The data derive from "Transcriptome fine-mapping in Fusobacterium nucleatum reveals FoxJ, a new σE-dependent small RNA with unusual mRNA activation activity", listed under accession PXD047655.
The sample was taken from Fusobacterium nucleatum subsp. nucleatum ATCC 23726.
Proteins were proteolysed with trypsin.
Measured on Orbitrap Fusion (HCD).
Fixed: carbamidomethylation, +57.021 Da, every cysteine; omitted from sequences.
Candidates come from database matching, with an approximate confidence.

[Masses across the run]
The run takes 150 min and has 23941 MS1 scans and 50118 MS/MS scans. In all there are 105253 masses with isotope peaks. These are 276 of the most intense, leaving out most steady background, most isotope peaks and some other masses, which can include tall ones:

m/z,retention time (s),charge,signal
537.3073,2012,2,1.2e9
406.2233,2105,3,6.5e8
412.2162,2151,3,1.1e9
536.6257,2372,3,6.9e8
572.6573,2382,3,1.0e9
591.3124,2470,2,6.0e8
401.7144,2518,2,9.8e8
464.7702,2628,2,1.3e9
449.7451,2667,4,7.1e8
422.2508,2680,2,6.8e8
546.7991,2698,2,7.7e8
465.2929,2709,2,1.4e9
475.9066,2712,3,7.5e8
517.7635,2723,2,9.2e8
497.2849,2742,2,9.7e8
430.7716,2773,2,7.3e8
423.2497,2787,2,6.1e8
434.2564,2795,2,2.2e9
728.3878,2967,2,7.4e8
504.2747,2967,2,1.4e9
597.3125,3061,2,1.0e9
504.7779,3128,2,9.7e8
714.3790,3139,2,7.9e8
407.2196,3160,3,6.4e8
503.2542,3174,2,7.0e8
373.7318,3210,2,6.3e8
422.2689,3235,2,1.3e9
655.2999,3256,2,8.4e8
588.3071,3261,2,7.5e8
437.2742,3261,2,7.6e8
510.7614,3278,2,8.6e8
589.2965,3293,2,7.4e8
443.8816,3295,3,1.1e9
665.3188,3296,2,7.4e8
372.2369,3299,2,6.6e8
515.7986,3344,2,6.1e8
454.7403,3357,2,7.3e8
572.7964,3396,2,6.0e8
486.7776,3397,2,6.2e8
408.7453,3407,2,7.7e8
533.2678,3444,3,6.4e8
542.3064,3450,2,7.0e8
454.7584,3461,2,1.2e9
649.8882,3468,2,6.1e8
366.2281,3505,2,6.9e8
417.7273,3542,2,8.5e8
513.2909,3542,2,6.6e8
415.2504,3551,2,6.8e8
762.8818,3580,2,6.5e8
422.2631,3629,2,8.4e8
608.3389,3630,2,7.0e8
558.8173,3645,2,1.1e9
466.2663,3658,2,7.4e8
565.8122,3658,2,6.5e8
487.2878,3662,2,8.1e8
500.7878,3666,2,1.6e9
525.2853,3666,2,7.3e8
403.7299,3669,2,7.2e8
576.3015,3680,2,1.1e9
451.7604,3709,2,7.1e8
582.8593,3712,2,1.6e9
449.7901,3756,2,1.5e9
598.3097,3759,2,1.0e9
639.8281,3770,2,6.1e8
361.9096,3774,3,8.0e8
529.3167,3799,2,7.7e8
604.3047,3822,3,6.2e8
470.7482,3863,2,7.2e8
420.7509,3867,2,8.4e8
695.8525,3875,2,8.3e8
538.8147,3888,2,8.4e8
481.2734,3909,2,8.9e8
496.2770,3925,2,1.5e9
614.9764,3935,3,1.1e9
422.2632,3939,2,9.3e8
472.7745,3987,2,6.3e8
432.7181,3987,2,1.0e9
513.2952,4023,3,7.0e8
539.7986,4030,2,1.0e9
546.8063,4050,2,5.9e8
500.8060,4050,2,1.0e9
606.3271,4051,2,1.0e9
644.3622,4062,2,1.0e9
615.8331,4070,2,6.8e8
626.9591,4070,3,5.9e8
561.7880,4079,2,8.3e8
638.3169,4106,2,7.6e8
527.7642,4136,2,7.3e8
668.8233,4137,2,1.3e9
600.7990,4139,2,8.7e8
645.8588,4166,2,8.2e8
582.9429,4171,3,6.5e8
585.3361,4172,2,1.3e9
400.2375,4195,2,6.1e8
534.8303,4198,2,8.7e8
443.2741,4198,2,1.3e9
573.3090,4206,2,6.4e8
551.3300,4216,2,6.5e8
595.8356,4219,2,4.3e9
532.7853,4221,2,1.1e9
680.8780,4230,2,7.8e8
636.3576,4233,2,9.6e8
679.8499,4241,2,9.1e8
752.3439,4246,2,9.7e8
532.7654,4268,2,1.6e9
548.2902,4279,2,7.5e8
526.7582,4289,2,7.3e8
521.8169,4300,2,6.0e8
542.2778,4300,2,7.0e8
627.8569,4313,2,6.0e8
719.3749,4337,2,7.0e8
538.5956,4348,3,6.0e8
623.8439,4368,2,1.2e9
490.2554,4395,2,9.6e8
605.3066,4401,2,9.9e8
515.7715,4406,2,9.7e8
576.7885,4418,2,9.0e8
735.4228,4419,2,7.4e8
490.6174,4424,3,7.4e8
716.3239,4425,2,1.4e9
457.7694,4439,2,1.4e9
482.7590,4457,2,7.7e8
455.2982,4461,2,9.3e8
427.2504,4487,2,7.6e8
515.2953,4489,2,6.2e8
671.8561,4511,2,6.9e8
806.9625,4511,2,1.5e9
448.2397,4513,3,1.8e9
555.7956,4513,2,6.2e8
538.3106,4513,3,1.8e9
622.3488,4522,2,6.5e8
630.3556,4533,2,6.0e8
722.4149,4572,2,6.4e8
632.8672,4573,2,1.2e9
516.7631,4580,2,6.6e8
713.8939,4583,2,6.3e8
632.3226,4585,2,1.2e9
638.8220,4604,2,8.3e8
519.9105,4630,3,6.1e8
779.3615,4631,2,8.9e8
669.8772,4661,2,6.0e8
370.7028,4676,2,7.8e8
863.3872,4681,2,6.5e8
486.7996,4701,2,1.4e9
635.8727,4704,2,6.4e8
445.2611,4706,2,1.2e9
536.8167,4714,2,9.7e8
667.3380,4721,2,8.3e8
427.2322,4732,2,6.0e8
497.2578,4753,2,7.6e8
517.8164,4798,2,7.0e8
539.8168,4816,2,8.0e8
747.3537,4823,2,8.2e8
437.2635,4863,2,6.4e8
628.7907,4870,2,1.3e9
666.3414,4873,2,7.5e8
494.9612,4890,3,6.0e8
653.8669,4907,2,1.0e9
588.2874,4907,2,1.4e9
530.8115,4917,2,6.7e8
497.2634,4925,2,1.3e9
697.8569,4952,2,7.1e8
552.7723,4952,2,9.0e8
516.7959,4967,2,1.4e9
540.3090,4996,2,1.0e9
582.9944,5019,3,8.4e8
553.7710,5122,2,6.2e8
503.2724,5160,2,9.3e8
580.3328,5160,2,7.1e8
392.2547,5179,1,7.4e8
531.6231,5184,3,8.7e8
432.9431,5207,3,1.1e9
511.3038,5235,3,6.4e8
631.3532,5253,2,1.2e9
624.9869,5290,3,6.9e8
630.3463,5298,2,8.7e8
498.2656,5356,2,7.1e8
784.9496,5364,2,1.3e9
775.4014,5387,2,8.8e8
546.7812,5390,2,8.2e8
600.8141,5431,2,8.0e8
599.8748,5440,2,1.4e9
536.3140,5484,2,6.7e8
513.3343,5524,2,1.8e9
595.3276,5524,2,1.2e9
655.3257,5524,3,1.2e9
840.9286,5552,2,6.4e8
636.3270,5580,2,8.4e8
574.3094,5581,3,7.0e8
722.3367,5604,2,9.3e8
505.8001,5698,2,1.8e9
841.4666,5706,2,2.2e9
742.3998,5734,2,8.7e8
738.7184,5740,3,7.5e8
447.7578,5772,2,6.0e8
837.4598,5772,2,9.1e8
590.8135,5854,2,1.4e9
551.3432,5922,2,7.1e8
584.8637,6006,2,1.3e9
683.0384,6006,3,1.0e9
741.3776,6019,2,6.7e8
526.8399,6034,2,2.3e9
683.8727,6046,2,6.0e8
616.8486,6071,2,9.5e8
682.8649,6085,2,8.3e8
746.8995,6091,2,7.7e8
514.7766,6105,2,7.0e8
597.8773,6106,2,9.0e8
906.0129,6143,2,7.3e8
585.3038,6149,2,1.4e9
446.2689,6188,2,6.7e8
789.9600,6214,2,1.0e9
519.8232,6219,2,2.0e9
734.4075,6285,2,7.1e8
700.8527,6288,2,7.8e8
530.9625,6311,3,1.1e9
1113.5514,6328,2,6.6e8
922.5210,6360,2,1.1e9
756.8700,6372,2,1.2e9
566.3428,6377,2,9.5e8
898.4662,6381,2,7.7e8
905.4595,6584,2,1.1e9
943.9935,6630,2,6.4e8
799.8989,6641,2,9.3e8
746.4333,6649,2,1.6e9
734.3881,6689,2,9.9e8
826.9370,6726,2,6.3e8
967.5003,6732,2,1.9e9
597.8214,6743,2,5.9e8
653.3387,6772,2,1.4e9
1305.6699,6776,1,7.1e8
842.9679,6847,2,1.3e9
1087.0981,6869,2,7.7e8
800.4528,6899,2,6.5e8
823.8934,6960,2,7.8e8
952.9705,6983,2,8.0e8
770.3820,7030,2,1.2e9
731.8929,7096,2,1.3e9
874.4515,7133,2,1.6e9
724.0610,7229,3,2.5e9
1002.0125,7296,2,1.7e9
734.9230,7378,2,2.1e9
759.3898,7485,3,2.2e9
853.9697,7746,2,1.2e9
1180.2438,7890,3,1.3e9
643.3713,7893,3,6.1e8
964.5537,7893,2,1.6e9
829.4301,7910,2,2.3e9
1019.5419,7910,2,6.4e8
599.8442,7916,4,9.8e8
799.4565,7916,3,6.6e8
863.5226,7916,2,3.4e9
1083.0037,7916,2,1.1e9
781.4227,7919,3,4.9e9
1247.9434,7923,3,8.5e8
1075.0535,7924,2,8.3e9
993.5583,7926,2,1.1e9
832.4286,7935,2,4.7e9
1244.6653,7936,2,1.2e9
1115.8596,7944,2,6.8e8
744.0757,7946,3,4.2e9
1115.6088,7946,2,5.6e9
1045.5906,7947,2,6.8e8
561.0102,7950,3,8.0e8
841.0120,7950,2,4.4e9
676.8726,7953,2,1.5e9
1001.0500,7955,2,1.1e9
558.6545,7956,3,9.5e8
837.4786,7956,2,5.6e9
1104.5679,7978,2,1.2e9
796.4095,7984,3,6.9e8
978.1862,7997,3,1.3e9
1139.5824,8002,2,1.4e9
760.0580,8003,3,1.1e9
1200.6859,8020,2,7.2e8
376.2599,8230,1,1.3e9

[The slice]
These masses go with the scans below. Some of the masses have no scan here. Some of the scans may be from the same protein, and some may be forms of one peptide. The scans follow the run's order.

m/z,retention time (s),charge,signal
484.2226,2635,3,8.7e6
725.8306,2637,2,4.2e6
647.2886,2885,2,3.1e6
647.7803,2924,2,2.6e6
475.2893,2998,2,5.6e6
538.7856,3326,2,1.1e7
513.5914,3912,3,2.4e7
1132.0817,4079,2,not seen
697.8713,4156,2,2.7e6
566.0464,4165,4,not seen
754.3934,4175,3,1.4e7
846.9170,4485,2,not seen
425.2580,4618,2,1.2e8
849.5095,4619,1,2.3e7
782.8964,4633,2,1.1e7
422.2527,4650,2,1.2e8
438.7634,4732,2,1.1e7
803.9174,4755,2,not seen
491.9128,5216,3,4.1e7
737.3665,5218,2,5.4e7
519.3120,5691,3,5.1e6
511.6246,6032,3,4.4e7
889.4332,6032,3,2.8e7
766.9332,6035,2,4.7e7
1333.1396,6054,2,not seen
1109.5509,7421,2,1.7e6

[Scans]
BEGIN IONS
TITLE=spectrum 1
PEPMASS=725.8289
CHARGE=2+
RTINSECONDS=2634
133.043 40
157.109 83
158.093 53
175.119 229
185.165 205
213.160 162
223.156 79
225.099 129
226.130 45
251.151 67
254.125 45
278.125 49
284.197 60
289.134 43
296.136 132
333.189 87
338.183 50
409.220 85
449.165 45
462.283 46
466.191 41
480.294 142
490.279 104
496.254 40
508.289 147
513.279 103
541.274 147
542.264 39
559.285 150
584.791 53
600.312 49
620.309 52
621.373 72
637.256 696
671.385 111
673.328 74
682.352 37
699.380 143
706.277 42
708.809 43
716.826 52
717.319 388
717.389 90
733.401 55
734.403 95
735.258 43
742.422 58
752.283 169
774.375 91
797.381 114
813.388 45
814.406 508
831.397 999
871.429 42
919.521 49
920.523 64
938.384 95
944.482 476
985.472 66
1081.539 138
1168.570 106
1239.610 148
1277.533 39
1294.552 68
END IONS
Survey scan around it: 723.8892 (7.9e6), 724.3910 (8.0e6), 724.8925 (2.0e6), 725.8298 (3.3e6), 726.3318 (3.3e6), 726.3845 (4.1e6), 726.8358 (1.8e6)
Putative IDs: {"RNLESVN[Deamidated]GNCMR": "confident, 99%"}
Peak identities: {"imm. C(cam)": 133.043, "y1-H2O": 157.109, "y1-NH3": 158.093, "y1": 175.119, "b2-NH3": 254.125, "y2-NH3": 289.134, "y3-NH3": 449.165, "y3": 466.191, "b4-NH3": 496.254, "b4": 513.279, "b5": 600.312, "y5": 637.256, "a6": 671.385, "b6-NH3": 682.352, "b6": 699.380, "parent-H2O^2+": 716.826, "parent-NH3^2+": 717.319, "y6-NH3": 735.258, "y6": 752.283, "b7-NH3": 797.381, "b7": 814.406, "b8": 871.429, "y8": 938.384, "b9": 985.472, "y11-NH3": 1277.533, "y11": 1294.552}

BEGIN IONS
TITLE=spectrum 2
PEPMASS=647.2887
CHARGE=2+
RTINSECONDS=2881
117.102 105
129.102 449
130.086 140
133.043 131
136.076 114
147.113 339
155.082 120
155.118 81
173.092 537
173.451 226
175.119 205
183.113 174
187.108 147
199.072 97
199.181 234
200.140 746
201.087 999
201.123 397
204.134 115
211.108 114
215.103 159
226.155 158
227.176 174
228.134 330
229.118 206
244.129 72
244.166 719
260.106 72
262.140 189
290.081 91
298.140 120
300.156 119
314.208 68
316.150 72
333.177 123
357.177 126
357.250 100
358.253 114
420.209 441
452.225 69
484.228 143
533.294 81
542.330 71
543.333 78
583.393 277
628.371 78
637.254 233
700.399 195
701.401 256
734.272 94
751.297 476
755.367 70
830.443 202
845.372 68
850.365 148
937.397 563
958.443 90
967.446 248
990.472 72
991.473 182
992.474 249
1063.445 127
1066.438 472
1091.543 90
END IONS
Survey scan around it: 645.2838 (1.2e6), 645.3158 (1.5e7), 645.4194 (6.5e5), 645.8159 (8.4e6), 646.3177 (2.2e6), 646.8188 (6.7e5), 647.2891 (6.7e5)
Putative IDs: {"NLESVNGNCMR": "confident, 99%"}
Peak identities: {"imm. C(cam)": 133.043, "y1": 175.119, "a2": 200.140, "b2-NH3": 211.108, "b2": 228.134, "internal ESV-H2O": 298.140, "internal ESV": 316.150, "b3": 357.177, "y5": 637.254, "y6-NH3": 734.272, "y6": 751.297, "y7": 850.365, "y8": 937.397, "y9": 1066.438}

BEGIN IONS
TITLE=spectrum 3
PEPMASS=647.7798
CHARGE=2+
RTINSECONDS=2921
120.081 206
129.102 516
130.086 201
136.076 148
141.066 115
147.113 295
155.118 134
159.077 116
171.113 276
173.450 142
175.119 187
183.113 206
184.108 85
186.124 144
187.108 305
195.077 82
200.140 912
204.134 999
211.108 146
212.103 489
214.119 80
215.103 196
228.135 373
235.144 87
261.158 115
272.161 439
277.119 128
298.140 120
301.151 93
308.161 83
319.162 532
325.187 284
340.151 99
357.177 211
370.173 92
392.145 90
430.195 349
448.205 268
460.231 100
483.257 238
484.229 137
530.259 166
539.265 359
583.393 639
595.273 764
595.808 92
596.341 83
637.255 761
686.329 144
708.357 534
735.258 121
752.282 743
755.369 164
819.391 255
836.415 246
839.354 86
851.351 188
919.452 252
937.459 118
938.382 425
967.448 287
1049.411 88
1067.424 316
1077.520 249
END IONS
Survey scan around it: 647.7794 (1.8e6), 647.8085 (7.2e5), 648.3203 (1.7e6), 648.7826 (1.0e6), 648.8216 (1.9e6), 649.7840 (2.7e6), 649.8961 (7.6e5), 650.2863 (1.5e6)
Compared with scan 2, the neutral mass is about 0.98 Da heavier. Recurring here: that scan's b2, b3, y1 and y5. Shifted by that mass: scan 2's y6 to 752.282, y7 to 851.351, y8 to 938.382, y9 to 1067.424.
Putative IDs: {"NLESVN[Deamidated]GNCMR": "confident, 99%"}
Peak identities: {"y1": 175.119, "a2": 200.140, "b2-NH3": 211.108, "b2": 228.135, "b3-NH3": 340.151, "b3": 357.177, "y5": 637.255, "y6-NH3": 735.258, "y6": 752.282, "y7": 851.351, "y8": 938.382, "y9-H2O": 1049.411, "y9": 1067.424}

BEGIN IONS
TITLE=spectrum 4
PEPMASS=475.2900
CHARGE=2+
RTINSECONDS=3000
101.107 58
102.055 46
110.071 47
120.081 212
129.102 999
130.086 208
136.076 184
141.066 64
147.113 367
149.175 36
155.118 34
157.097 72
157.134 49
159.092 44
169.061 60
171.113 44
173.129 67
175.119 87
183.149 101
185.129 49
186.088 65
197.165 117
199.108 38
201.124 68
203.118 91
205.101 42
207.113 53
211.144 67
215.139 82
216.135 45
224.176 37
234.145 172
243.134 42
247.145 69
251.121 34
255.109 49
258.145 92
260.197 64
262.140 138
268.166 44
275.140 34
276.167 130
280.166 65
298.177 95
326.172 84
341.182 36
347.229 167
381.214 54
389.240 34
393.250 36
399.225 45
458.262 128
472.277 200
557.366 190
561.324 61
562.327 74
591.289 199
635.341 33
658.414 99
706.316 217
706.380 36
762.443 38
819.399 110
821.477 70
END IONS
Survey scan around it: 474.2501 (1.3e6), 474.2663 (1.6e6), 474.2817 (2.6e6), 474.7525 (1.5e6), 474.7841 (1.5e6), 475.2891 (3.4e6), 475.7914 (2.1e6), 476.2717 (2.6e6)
Putative IDs: {"KYTPISIK": "confident, 99%"}
Peak identities: {"a1": 101.107, "y1-H2O": 129.102, "y1-NH3": 130.086, "imm. Y": 136.076, "y1": 147.113, "y2": 260.197, "b2-NH3": 275.140, "internal PIS-H2O": 280.166, "internal PIS": 298.177, "y3": 347.229, "internal TPIS": 399.225, "y5": 557.366, "y6": 658.414, "y7": 821.477}

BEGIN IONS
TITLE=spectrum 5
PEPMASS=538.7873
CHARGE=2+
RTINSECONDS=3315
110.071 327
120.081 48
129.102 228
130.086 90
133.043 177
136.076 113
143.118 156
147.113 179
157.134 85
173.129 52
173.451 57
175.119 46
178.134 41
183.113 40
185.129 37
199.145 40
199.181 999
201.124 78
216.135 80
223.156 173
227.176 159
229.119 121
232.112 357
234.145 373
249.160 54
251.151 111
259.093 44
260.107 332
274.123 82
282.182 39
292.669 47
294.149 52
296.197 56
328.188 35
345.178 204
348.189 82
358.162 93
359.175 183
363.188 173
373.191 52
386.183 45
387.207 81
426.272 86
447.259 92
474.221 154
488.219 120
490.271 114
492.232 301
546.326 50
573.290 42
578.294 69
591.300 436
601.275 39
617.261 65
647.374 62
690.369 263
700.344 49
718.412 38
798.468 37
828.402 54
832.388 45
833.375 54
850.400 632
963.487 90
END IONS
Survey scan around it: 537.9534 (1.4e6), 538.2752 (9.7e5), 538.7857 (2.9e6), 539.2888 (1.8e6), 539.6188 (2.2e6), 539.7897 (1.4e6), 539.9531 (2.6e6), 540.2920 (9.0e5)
Putative IDs: {"IICVVEESK": "confident, 99%"}
Peak identities: {"y1-H2O": 129.102, "y1-NH3": 130.086, "imm. C(cam)": 133.043, "y1": 147.113, "internal VV": 199.145, "a2": 199.181, "internal VE-CO": 201.124, "y2-H2O": 216.135, "b2": 227.176, "internal VE": 229.119, "internal CV-CO": 232.112, "y2": 234.145, "internal EE": 259.093, "internal CV": 260.107, "internal IC": 274.123, "internal VVE": 328.188, "y3-H2O": 345.178, "internal VEE": 358.162, "internal CVV": 359.175, "y3": 363.188, "internal ICV": 373.191, "b3": 387.207, "y4-H2O": 474.221, "internal CVVE": 488.219, "y4": 492.232, "y5-H2O": 573.290, "y5": 591.300, "y6": 690.369, "y7-H2O": 832.388, "y7-NH3": 833.375, "y7": 850.400, "y8": 963.487}

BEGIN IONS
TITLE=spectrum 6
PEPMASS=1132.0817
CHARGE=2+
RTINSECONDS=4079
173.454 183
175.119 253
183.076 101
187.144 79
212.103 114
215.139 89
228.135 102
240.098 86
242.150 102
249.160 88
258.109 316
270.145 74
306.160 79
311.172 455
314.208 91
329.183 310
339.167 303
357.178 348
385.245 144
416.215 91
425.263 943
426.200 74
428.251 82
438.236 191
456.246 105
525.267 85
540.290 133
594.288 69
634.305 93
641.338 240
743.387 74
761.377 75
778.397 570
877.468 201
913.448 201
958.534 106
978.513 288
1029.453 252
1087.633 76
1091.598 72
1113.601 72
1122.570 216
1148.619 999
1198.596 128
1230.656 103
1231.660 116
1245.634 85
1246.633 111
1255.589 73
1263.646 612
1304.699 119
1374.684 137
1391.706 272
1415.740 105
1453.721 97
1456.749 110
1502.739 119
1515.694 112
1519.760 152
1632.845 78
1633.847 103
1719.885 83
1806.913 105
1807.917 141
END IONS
Putative IDs: {"EAGVVSSLQQN[Deamidated]GITVHTDHIR picked at isotope +1": "probable, 90%"}
Peak identities: {"y1": 175.119, "b2-H2O": 183.076, "internal IT-CO": 187.144, "internal IT": 215.139, "internal AGV": 228.135, "b3-H2O": 240.098, "internal LQ": 242.150, "b3": 258.109, "internal ITV": 314.208, "a4": 329.183, "b4-H2O": 339.167, "b4": 357.178, "internal SSLQ": 416.215, "y3": 425.263, "a5": 428.251, "b5-H2O": 438.236, "b5": 456.246, "b6-H2O": 525.267, "y4": 540.290, "y5": 641.338, "y6-NH3": 761.377, "y6": 778.397, "y7": 877.468, "y8": 978.513, "y9": 1091.598, "parent-H2O^2+": 1122.570, "y10": 1148.619, "y11-H2O": 1245.634, "y11-H2O iso1": 1246.633, "y11": 1263.646, "y12-NH3": 1374.684, "y12": 1391.706, "y13-NH3": 1502.739, "y13": 1519.760, "y14": 1632.845, "y14 iso1": 1633.847, "y15": 1719.885, "y16": 1806.913, "y16 iso1": 1807.917}

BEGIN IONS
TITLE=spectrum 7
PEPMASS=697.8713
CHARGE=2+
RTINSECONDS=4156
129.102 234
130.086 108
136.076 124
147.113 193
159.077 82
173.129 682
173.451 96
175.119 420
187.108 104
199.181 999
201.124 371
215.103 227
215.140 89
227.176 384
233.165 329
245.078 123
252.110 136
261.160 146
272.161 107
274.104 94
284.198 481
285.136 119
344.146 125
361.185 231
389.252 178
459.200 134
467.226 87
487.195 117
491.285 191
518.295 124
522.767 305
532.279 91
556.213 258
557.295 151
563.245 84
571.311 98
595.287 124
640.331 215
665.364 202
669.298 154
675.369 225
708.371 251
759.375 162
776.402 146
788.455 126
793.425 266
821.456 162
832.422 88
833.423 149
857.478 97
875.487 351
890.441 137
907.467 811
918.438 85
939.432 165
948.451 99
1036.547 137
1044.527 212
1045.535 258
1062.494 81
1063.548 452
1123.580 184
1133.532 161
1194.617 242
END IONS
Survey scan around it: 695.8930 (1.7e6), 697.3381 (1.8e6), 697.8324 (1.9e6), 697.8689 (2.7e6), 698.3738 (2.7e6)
Putative IDs: {"SIASSQIIQYER": "confident, 99%"}
Peak identities: {"imm. Y": 136.076, "a2": 173.129, "y1": 175.119, "b2": 201.124, "b3": 272.161, "y3": 467.226, "y4": 595.287, "y5": 708.371, "y6": 821.456, "y8": 1036.547, "y9": 1123.580, "y10": 1194.617}

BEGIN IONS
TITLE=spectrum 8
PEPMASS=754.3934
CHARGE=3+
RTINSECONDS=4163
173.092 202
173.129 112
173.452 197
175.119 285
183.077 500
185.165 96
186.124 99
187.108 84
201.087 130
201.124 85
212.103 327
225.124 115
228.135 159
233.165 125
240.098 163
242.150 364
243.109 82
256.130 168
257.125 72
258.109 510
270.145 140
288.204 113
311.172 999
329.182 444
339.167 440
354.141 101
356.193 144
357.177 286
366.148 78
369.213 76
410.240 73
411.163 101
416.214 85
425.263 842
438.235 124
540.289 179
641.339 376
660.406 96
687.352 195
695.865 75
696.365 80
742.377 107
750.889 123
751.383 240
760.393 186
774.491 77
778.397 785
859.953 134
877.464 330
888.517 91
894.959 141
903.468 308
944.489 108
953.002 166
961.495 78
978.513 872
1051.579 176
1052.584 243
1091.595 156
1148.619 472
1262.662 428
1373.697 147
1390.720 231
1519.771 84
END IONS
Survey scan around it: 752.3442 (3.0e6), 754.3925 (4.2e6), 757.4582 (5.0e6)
Putative IDs: {"EAGVVSSLQQNGITVHTDHIR": "confident, 99%"}
Peak identities: {"a2": 173.092, "internal SL-CO": 173.129, "y1": 175.119, "b2-H2O": 183.077, "internal VS": 187.108, "b2": 201.087, "internal SL": 201.124, "internal AGV": 228.135, "b3-H2O": 240.098, "internal LQ": 242.150, "internal QN": 243.109, "internal QQ": 257.125, "b3": 258.109, "y2": 288.204, "a4": 329.182, "b4-H2O": 339.167, "internal HTD": 354.141, "b4": 357.177, "internal SSLQ": 416.214, "y3": 425.263, "b5-H2O": 438.235, "y4": 540.289, "y5": 641.339, "y12-NH3^2+": 687.352, "y12^2+": 695.865, "y12^2+ iso1": 696.365, "y13-H2O^2+": 750.889, "y13-NH3^2+": 751.383, "y6-H2O": 760.393, "y6": 778.397, "y15^2+": 859.953, "y7": 877.464, "y16-NH3^2+": 894.959, "y16^2+": 903.468, "y17-NH3^2+": 944.489, "y17^2+": 953.002, "y8-NH3": 961.495, "y8": 978.513, "y9": 1091.595, "y10": 1148.619, "y11": 1262.662, "y12-NH3": 1373.697, "y12": 1390.720}

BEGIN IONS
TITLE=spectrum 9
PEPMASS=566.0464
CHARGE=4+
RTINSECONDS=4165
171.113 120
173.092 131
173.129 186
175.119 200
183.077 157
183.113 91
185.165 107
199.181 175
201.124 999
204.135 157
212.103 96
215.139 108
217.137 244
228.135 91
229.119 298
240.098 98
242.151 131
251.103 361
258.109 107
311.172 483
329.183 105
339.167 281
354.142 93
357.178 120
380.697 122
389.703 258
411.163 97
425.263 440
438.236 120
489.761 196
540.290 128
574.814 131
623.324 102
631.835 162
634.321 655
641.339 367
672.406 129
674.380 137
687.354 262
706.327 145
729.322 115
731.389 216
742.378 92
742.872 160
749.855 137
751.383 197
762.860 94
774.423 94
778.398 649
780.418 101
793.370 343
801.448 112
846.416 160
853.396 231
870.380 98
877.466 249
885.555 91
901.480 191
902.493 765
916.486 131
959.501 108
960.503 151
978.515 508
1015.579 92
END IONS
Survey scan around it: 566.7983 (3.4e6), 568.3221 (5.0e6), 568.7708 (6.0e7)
Same neutral mass as scan 8, in a different charge state and at about the same time. The peaks in common include scan 8's b4, y1, y3, y4, y5, y6, y7 and y8.
Putative IDs: {"EAGVVSSLQQNGITVHTDHIR": "confident, 99%"}
Peak identities: {"a2": 173.092, "y1": 175.119, "b2-H2O": 183.077, "internal AGV": 228.135, "b3-H2O": 240.098, "b3": 258.109, "a4": 329.183, "b4-H2O": 339.167, "internal HTD": 354.142, "b4": 357.178, "y6-H2O^2+": 380.697, "y6^2+": 389.703, "y3": 425.263, "b5-H2O": 438.236, "y8^2+": 489.761, "y4": 540.290, "y10^2+": 574.814, "y5-H2O": 623.324, "y11^2+": 631.835, "y5": 641.339, "y12-NH3^2+": 687.354, "y13-NH3^2+": 751.383, "y6": 778.398, "y7": 877.466, "y8-H2O": 960.503, "y8": 978.515}

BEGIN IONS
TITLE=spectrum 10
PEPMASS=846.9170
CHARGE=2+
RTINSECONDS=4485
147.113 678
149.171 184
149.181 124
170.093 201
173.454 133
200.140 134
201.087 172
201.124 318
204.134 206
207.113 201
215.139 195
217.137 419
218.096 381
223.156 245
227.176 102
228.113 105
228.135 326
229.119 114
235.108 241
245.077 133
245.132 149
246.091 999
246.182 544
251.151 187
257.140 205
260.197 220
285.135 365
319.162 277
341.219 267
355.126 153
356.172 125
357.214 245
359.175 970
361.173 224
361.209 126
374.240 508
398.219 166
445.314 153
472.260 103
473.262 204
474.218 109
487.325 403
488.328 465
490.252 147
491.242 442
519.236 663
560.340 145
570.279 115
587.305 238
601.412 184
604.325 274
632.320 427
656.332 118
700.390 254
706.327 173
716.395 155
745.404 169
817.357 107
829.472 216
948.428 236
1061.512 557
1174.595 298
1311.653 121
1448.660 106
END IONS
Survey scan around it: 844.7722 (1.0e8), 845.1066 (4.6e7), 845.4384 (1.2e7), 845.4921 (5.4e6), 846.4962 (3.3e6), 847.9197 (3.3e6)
Putative IDs: {"YAFHILNQSEEDVK": "confident, 99%"}
Peak identities: {"y1": 147.113, "a2": 207.113, "b2": 235.108, "y2": 246.182, "internal ILN": 341.219, "internal AFH": 356.172, "y3": 361.209, "internal FHI": 398.219, "y4": 490.252, "a4": 491.242, "b4": 519.236, "a5": 604.325, "b5": 632.320, "y11^2+": 656.332, "y6": 706.327, "b6": 745.404, "y7-NH3": 817.357, "y8": 948.428, "y9": 1061.512, "y10": 1174.595, "y11": 1311.653}

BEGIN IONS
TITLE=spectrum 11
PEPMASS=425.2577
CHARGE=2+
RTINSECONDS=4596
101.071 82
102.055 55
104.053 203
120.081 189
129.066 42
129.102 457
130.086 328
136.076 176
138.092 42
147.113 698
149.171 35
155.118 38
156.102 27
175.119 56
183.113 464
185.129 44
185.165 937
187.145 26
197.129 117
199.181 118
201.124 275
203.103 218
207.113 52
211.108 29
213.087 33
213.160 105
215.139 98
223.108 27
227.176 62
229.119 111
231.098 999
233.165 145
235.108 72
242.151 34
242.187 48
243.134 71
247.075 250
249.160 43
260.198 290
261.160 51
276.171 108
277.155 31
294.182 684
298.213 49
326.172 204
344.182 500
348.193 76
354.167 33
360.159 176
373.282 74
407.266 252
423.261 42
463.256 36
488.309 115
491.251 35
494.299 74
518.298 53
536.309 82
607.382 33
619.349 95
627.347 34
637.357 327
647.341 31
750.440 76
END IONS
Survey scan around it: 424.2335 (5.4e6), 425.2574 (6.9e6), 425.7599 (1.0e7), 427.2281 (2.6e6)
Putative IDs: {"VITELFK": "confident, 99%"}
Peak identities: {"imm. E": 102.055, "imm. F": 120.081, "y1-H2O": 129.102, "y1-NH3": 130.086, "y1": 147.113, "a2": 185.165, "b2": 213.160, "y2-H2O": 276.171, "y2-NH3": 277.155, "y2": 294.182, "internal ITE-H2O": 326.172, "internal ITE": 344.182, "y3": 407.266, "internal TELF": 491.251, "y4-H2O": 518.298, "y4": 536.309, "y5-H2O": 619.349, "y5": 637.357, "y6": 750.440}

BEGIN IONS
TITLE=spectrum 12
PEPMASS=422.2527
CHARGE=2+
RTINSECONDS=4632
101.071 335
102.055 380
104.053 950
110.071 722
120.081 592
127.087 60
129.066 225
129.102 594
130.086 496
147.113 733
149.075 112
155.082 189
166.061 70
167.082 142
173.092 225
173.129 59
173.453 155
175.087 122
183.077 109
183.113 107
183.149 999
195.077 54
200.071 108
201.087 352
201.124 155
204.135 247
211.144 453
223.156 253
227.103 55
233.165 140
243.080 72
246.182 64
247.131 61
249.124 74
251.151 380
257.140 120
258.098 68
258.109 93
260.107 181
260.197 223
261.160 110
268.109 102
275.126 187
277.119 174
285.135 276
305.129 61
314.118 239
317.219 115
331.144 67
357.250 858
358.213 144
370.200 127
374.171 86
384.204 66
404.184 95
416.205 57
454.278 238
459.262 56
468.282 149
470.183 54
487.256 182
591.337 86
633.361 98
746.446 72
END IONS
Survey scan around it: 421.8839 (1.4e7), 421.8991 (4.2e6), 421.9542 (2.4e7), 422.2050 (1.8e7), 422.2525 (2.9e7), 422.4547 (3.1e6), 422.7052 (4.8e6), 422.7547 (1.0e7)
Putative IDs: none found

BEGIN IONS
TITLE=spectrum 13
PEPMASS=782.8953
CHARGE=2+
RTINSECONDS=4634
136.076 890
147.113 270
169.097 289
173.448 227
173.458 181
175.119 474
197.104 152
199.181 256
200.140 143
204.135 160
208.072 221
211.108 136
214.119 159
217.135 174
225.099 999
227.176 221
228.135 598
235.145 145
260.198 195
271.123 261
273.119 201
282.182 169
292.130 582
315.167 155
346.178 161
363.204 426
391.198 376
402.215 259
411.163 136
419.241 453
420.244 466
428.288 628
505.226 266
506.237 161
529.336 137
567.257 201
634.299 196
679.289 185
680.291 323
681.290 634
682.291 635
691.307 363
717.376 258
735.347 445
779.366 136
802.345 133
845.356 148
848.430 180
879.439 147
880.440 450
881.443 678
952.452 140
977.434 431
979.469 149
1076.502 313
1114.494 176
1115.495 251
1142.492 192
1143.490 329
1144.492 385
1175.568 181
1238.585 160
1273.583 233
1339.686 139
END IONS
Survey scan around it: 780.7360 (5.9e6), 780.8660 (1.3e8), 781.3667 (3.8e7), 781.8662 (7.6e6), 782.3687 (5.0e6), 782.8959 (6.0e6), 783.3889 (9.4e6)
Putative IDs: {"LNVGTTMITGANMGGK": "probable, 90%"}
Peak identities: {"y1": 147.113, "a2": 200.140, "y2": 204.135, "b2-NH3": 211.108, "b2": 228.135, "y5": 506.237, "y7": 634.299, "y8": 735.347, "y9": 848.430, "y10": 979.469, "y13": 1238.585}

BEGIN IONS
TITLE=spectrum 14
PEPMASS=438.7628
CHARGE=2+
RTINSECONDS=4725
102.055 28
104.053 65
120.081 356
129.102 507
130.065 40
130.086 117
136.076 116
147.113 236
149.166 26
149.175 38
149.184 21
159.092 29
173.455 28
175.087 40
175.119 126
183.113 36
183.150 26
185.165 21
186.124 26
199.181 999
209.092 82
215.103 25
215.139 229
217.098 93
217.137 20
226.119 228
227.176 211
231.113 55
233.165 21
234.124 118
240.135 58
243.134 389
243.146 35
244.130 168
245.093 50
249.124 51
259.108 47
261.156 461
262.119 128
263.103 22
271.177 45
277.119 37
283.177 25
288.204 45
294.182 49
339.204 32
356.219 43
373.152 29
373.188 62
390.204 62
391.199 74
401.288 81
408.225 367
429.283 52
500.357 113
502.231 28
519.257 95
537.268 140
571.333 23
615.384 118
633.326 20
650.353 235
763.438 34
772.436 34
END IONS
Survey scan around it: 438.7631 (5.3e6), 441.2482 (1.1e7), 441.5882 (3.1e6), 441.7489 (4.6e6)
Putative IDs: {"LILEFNK": "probable, 95%"}
Peak identities: {"imm. E": 102.055, "imm. F": 120.081, "y1-H2O": 129.102, "y1-NH3": 130.086, "y1": 147.113, "a2": 199.181, "internal LE-CO": 215.139, "b2": 227.176, "internal FN-CO": 234.124, "internal LE": 243.134, "y2-H2O": 243.146, "y2-NH3": 244.130, "internal EF-CO": 249.124, "internal EF-H2O": 259.108, "y2": 261.156, "internal FN": 262.119, "internal EF": 277.119, "internal ILE": 356.219, "internal LEF": 390.204, "y3-NH3": 391.199, "y3": 408.225, "y4-H2O": 519.257, "y4": 537.268, "y5-NH3": 633.326, "y5": 650.353, "y6": 763.438}

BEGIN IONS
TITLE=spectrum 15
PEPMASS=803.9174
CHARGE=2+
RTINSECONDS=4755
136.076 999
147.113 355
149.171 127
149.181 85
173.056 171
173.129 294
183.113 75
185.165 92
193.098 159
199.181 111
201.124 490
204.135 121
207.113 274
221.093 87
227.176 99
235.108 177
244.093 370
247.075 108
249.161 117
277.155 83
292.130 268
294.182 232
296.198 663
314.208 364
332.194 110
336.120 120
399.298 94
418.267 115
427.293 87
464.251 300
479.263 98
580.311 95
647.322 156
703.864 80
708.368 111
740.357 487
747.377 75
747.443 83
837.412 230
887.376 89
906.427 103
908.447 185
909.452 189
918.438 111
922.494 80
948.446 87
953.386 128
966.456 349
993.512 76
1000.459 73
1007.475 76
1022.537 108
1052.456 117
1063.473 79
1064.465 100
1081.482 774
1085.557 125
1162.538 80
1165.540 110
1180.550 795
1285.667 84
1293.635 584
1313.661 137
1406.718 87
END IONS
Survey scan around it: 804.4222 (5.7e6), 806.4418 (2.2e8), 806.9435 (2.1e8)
Putative IDs: {"LSILVDEEREEFK": "confident, 99%"}
Peak identities: {"y1": 147.113, "a2": 173.129, "b2-H2O": 183.113, "internal IL-CO": 199.181, "b2": 201.124, "internal IL": 227.176, "y2-NH3": 277.155, "y2": 294.182, "b3-H2O": 296.198, "b3": 314.208, "a4": 399.298, "b4": 427.293, "y10^2+": 647.322, "y11^2+": 703.864, "y5": 708.368, "y12^2+": 747.377, "y6": 837.412, "y7-H2O": 948.446, "y7": 966.456, "y8-H2O": 1063.473, "y8-NH3": 1064.465, "y8": 1081.482, "y9-H2O": 1162.538, "y9": 1180.550, "a11": 1285.667, "y10": 1293.635, "b11": 1313.661, "y11": 1406.718}

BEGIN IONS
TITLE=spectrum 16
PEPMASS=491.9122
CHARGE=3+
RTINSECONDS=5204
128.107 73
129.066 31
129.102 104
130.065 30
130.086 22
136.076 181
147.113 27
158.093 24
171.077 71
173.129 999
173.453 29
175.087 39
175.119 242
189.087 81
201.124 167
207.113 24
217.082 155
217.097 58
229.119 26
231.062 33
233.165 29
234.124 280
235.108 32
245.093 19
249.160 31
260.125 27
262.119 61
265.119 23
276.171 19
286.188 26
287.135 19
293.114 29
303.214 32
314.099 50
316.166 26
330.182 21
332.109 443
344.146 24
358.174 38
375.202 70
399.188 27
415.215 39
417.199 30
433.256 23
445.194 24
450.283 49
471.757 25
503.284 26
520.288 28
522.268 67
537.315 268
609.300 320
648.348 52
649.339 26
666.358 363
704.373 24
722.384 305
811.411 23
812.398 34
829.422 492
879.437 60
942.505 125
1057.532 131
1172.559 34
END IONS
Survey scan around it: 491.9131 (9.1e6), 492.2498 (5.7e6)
Putative IDs: {"SITDDLYESFKR": "confident, 99%"}
Peak identities: {"imm. Y": 136.076, "y1-NH3": 158.093, "a2": 173.129, "y1": 175.119, "internal TD-CO": 189.087, "b2": 201.124, "internal SF-CO": 207.113, "internal TD": 217.082, "internal SF-H2O": 217.097, "internal DL": 229.119, "internal DD": 231.062, "internal SF": 235.108, "internal YE-CO": 265.119, "internal FK": 276.171, "y2-NH3": 286.188, "internal YE": 293.114, "y2": 303.214, "internal TDD-H2O": 314.099, "internal TDD": 332.109, "internal DDL": 344.146, "b4-H2O": 399.188, "y6^2+": 415.215, "b4": 417.199, "y3-NH3": 433.256, "internal ITDD": 445.194, "y3": 450.283, "y7^2+": 471.757, "y4-NH3": 520.288, "y4": 537.315, "y5-H2O": 648.348, "y5": 666.358, "y6-H2O": 811.411, "y6-NH3": 812.398, "y6": 829.422, "y7": 942.505, "y8": 1057.532, "y9": 1172.559}

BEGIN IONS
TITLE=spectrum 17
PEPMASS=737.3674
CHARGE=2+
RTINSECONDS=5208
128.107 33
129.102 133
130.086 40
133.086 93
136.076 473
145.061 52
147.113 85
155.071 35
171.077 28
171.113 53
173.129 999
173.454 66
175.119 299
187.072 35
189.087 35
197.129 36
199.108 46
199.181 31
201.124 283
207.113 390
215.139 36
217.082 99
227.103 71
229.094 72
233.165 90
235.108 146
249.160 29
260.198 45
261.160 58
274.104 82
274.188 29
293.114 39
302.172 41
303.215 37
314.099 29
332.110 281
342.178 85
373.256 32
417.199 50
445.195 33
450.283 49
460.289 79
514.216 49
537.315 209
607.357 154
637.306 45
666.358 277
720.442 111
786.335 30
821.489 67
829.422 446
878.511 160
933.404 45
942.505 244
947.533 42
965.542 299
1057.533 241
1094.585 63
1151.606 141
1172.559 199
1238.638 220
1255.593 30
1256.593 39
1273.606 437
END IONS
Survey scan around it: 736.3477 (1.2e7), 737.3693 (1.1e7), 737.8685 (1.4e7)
The same neutral mass as scan 16, in a different charge state and at about the same time. The peaks in common include that scan's y2, y3, y4, y5, y6, y7, y8 and y9.
Putative IDs: {"SITDDLYESFKR": "confident, 99%"}
Peak identities: {"imm. Y": 136.076, "a2": 173.129, "y1": 175.119, "internal TD-CO": 189.087, "internal IT-H2O": 197.129, "b2": 201.124, "internal SF-CO": 207.113, "internal IT": 215.139, "internal TD": 217.082, "internal SF": 235.108, "internal YE": 293.114, "b3": 302.172, "y2": 303.215, "internal TDD-H2O": 314.099, "internal TDD": 332.110, "b4": 417.199, "internal ITDD": 445.195, "y3": 450.283, "b5-H2O": 514.216, "y4": 537.315, "y10^2+": 637.306, "y5": 666.358, "y6": 829.422, "y7": 942.505, "y8": 1057.533, "y9": 1172.559, "y10-H2O": 1255.593, "y10-H2O iso1": 1256.593, "y10": 1273.606}

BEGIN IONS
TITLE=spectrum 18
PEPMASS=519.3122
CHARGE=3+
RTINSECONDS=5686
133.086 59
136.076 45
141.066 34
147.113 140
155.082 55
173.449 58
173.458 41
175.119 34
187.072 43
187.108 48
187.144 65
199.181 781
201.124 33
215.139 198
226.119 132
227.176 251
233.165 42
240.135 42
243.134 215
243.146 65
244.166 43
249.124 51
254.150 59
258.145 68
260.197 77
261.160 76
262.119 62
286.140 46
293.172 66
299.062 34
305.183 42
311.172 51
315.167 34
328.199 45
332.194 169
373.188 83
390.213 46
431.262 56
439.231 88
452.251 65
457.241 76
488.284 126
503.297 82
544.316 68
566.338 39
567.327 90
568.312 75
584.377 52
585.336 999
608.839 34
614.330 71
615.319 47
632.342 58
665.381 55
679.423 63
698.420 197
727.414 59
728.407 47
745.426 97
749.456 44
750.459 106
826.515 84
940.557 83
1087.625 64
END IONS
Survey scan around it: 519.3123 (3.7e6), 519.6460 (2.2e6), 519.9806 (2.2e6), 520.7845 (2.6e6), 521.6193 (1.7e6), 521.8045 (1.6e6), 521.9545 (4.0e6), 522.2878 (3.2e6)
Relative to scan 14, the neutral mass is about 679.40 Da heavier. The peaks in common include scan 14's b2 and y1. Moved by the same mass: scan 14's y2 to 940.557 (y9 here), y3 to 1087.625 (y10 here).
Putative IDs: {"LILEFNKLPGVGQK": "confident, 99%"}
Peak identities: {"y1": 147.113, "internal PG": 155.082, "a2": 199.181, "internal LE-CO": 215.139, "b2": 227.176, "internal LE": 243.134, "internal NK": 243.146, "internal PGV": 254.150, "y2-NH3": 258.145, "internal FN": 262.119, "y6^2+": 293.172, "internal PGVG": 311.172, "y3-NH3": 315.167, "y3": 332.194, "internal FNK": 390.213, "y4": 431.262, "internal PGVGQ": 439.231, "y5": 488.284, "internal FNKL": 503.297, "y10^2+": 544.316, "y6-NH3": 568.312, "y6": 585.336, "y11^2+": 608.839, "y12^2+": 665.381, "y7": 698.420, "y8": 826.515, "y9": 940.557, "y10": 1087.625}

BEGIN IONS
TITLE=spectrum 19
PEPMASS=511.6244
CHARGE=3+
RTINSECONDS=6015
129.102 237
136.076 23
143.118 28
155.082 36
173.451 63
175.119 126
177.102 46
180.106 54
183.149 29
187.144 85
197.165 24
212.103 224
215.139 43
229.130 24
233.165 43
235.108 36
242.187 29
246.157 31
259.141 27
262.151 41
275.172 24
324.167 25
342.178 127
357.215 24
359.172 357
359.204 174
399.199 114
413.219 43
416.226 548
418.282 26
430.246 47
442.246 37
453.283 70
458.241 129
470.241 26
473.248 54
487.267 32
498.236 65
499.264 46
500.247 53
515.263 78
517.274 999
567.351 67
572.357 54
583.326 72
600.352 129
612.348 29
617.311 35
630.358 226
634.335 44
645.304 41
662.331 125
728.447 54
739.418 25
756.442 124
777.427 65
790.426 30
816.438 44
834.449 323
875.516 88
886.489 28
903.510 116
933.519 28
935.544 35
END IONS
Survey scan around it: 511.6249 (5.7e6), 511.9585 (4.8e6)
Putative IDs: {"KIPNFVGFITGPSR": "confident, 99%"}
Peak identities: {"internal GP": 155.082, "y1": 175.119, "y3^2+": 180.106, "internal IT-CO": 187.144, "internal PN": 212.103, "internal IT": 215.139, "b2": 242.187, "y5^2+": 259.141, "y2": 262.151, "y3-NH3": 342.178, "internal PNF": 359.172, "y3": 359.204, "y4-NH3": 399.199, "y4": 416.226, "b4": 453.283, "internal PNFV": 458.241, "y5-H2O": 499.264, "y5-NH3": 500.247, "internal PNFVG": 515.263, "y5": 517.274, "a5": 572.357, "b5-NH3": 583.326, "b5": 600.352, "y6-H2O": 612.348, "y6": 630.358, "internal PNFVGF": 662.331, "a7": 728.447, "b7-NH3": 739.418, "b7": 756.442, "y7": 777.427, "y8-H2O": 816.438, "y8": 834.449, "a8": 875.516, "b8-NH3": 886.489, "b8": 903.510, "y9": 933.519}

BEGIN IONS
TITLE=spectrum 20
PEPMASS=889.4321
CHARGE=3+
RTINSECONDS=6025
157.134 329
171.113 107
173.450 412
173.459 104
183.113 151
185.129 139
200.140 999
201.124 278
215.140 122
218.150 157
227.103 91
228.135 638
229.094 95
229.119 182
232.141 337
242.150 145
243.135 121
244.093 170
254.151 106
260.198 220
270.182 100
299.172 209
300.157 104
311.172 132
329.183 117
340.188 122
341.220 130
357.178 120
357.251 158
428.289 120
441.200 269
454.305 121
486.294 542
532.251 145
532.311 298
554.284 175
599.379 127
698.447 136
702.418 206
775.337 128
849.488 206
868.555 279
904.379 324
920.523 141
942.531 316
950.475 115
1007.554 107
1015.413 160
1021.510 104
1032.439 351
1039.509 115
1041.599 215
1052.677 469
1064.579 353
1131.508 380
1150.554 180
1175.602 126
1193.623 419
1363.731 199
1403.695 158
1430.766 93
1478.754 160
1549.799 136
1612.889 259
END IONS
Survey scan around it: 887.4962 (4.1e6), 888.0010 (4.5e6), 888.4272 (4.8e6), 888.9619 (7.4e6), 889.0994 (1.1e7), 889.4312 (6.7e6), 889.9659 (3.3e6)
Putative IDs: {"GGLSEAQHGIAELGTIVQEQDNADGR picked at isotope +1": "probable, 90%"}
Peak identities: {"a3": 200.140, "b3": 228.135, "y2": 232.141, "internal GIA": 242.150, "internal ADG": 244.093, "internal ELG": 300.157, "internal IVQ": 341.220, "internal VQE": 357.178, "y5": 532.251, "y7": 775.337, "y8": 904.379, "b10": 950.475, "y9-NH3": 1015.413, "b11": 1021.510, "y9": 1032.439, "y10": 1131.508, "b12": 1150.554, "b15-H2O": 1403.695}

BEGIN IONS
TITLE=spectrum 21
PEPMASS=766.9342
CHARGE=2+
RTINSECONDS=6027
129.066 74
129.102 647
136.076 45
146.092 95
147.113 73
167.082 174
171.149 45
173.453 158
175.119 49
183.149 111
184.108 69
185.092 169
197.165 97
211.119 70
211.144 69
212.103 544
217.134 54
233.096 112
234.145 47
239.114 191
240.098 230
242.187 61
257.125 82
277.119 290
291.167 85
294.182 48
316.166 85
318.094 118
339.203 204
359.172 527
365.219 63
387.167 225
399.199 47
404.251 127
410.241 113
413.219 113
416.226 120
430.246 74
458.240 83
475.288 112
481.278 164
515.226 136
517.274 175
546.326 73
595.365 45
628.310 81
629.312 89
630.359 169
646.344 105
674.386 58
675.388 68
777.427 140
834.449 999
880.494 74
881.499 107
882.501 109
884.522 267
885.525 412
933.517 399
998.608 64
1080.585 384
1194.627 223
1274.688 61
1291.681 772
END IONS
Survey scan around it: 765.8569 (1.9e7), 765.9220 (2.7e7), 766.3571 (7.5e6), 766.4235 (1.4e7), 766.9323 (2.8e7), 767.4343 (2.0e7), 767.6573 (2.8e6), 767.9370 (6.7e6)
Same neutral mass as scan 19, in a different charge state and at about the same time. Shared peaks include that scan's b2, y1, y4, y5, y6, y7, y8 and y9.
Putative IDs: {"KIPNFVGFITGPSR": "confident, 99%"}
Peak identities: {"y1": 175.119, "b2": 242.187, "internal PNF": 359.172, "y4-NH3": 399.199, "y4": 416.226, "internal PNFV": 458.240, "y5": 517.274, "y6": 630.359, "y12^2+": 646.344, "y7": 777.427, "y8": 834.449, "y9": 933.517, "y10": 1080.585, "y11": 1194.627, "y12": 1291.681}
Apparently also in the isolation window: QQFEIPIQAALGSK (2+), giving y1 147.113, y2 234.145, b2 257.125, y3 291.167, y4 404.251, y5 475.288, y6 546.326, y7 674.386, y9 884.522

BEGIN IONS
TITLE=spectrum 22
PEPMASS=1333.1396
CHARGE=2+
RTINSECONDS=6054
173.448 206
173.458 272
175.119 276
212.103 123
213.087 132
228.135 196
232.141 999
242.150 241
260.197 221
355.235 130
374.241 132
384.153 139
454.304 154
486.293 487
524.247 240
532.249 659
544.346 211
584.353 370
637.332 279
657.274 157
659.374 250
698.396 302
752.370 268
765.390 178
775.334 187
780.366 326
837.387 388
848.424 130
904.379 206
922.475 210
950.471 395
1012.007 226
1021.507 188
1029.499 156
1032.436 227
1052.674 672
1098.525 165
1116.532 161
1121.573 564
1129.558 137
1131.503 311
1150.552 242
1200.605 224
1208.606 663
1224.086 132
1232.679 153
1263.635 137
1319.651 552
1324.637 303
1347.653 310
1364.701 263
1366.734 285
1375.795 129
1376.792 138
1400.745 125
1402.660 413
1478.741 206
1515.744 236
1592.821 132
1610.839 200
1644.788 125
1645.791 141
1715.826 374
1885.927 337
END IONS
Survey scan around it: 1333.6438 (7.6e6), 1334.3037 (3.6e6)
Putative IDs: {"GGLSEAQHGIAELGTIVQEQDNADGR": "confident, 99%"}
Peak identities: {"y1": 175.119, "b3": 228.135, "y2": 232.141, "internal GIA": 242.150, "y5": 532.249, "a8": 752.370, "y7": 775.334, "b8": 780.366, "b9": 837.387, "y8": 904.379, "a10": 922.475, "b10": 950.471, "y19^2+": 1012.007, "b11": 1021.507, "y9": 1032.436, "y10": 1131.503, "b12": 1150.552, "b13": 1263.635, "parent-NH3^2+": 1324.637, "y13": 1402.660, "y14": 1515.744, "y15": 1644.788, "y15 iso1": 1645.791, "y16": 1715.826, "y18": 1885.927}

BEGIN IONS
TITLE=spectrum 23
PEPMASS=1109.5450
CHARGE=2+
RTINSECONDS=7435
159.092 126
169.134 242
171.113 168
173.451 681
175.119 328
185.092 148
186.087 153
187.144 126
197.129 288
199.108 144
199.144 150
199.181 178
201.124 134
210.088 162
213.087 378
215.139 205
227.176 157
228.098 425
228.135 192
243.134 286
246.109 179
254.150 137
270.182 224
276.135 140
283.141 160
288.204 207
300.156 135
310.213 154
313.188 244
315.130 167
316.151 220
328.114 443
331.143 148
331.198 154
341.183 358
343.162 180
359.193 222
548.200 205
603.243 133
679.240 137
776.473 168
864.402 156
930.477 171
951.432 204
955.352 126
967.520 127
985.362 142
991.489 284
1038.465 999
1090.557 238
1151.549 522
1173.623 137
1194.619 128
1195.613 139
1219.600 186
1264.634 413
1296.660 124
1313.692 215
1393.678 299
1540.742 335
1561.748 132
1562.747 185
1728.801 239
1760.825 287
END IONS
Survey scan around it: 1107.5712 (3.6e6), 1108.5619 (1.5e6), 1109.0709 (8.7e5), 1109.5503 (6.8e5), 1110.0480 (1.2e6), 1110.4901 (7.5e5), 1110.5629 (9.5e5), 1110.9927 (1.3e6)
Putative IDs: {"GSTIVPTYDDMFDILSGMKK": "probable, 90%"}
Peak identities: {"b3-H2O": 228.098, "b3": 246.109, "a4": 331.198, "b4-H2O": 341.183, "b4": 359.193, "y7": 776.473, "y15": 1760.825}
Apparently also in the isolation window: DPDYGMFELISSSTMGAAGNR (2+), giving y1 175.119, b2 213.087, b3 328.114, b5 548.200, b6 679.240, y9 864.402, y10 951.432, b8 955.352, y11 1038.465, y12 1151.549, y13 1264.634, y14 1393.678, y15 1540.742, y17 1728.801

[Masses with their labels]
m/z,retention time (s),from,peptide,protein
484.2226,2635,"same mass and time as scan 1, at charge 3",RNLESVN[Deamidated]GNCMR,LUD domain-containing protein (D5REL7)
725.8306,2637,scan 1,RNLESVN[Deamidated]GNCMR,LUD domain-containing protein (D5REL7)
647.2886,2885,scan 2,NLESVNGNCMR,LUD domain-containing protein (D5REL7)
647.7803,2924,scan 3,NLESVN[Deamidated]GNCMR,LUD domain-containing protein (D5REL7)
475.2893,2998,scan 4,KYTPISIK,mutS3
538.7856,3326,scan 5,IICVVEESK,recR
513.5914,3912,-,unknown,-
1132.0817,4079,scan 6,EAGVVSSLQQN[Deamidated]GITVHTDHIR picked at isotope +1,LUD domain-containing protein (D5REL7)
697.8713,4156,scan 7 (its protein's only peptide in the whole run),SIASSQIIQYER,uvrC (rests on one peptide)
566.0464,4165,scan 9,EAGVVSSLQQNGITVHTDHIR,LUD domain-containing protein (D5REL7)
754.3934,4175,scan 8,EAGVVSSLQQNGITVHTDHIR,LUD domain-containing protein (D5REL7)
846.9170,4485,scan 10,YAFHILNQSEEDVK,recR
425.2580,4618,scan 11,VITELFK,LUD domain-containing protein (D5REL7)
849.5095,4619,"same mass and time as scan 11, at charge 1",VITELFK,LUD domain-containing protein (D5REL7)
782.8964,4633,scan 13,LNVGTTMITGANMGGK,mutS3
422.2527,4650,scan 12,unknown,-
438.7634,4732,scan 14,LILEFNK,recR
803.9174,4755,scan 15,LSILVDEEREEFK,mutS3
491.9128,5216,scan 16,SITDDLYESFKR,LUD domain-containing protein (D5REL7)
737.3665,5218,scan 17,SITDDLYESFKR,LUD domain-containing protein (D5REL7)
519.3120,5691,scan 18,LILEFNKLPGVGQK,recR
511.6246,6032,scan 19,KIPNFVGFITGPSR,LUD domain-containing protein (D5REL7)
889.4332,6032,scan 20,GGLSEAQHGIAELGTIVQEQDNADGR picked at isotope +1,LUD domain-containing protein (D5REL7)
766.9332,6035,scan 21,KIPNFVGFITGPSR,LUD domain-containing protein (D5REL7)
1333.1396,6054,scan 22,GGLSEAQHGIAELGTIVQEQDNADGR,LUD domain-containing protein (D5REL7)
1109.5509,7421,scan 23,GSTIVPTYDDMFDILSGMKK,LUD domain-containing protein (D5REL7)

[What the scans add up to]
- Scans 1, 2, 3, 6, 8, 9, 11, 16, 17, 19, 20, 21, 22 and 23: 8 peptides of LUD domain-containing protein (HMPREF0397_1652, D5REL7). These scans cover residues 3-25, 34-40, 57-77, 85-110 and 125-157 of its 183 residues.
- Scans 4, 13 and 15: 3 peptides of MutS domain V protein (mutS3, D5RCR3). These scans cover residues 188-200 and 272-295 of its 487 residues.
- Scans 5, 10, 14 and 18: 4 peptides of Recombination protein RecR (recR, Q8RG96). These scans cover residues 9-22, 27-40 and 80-88 of its 197 residues.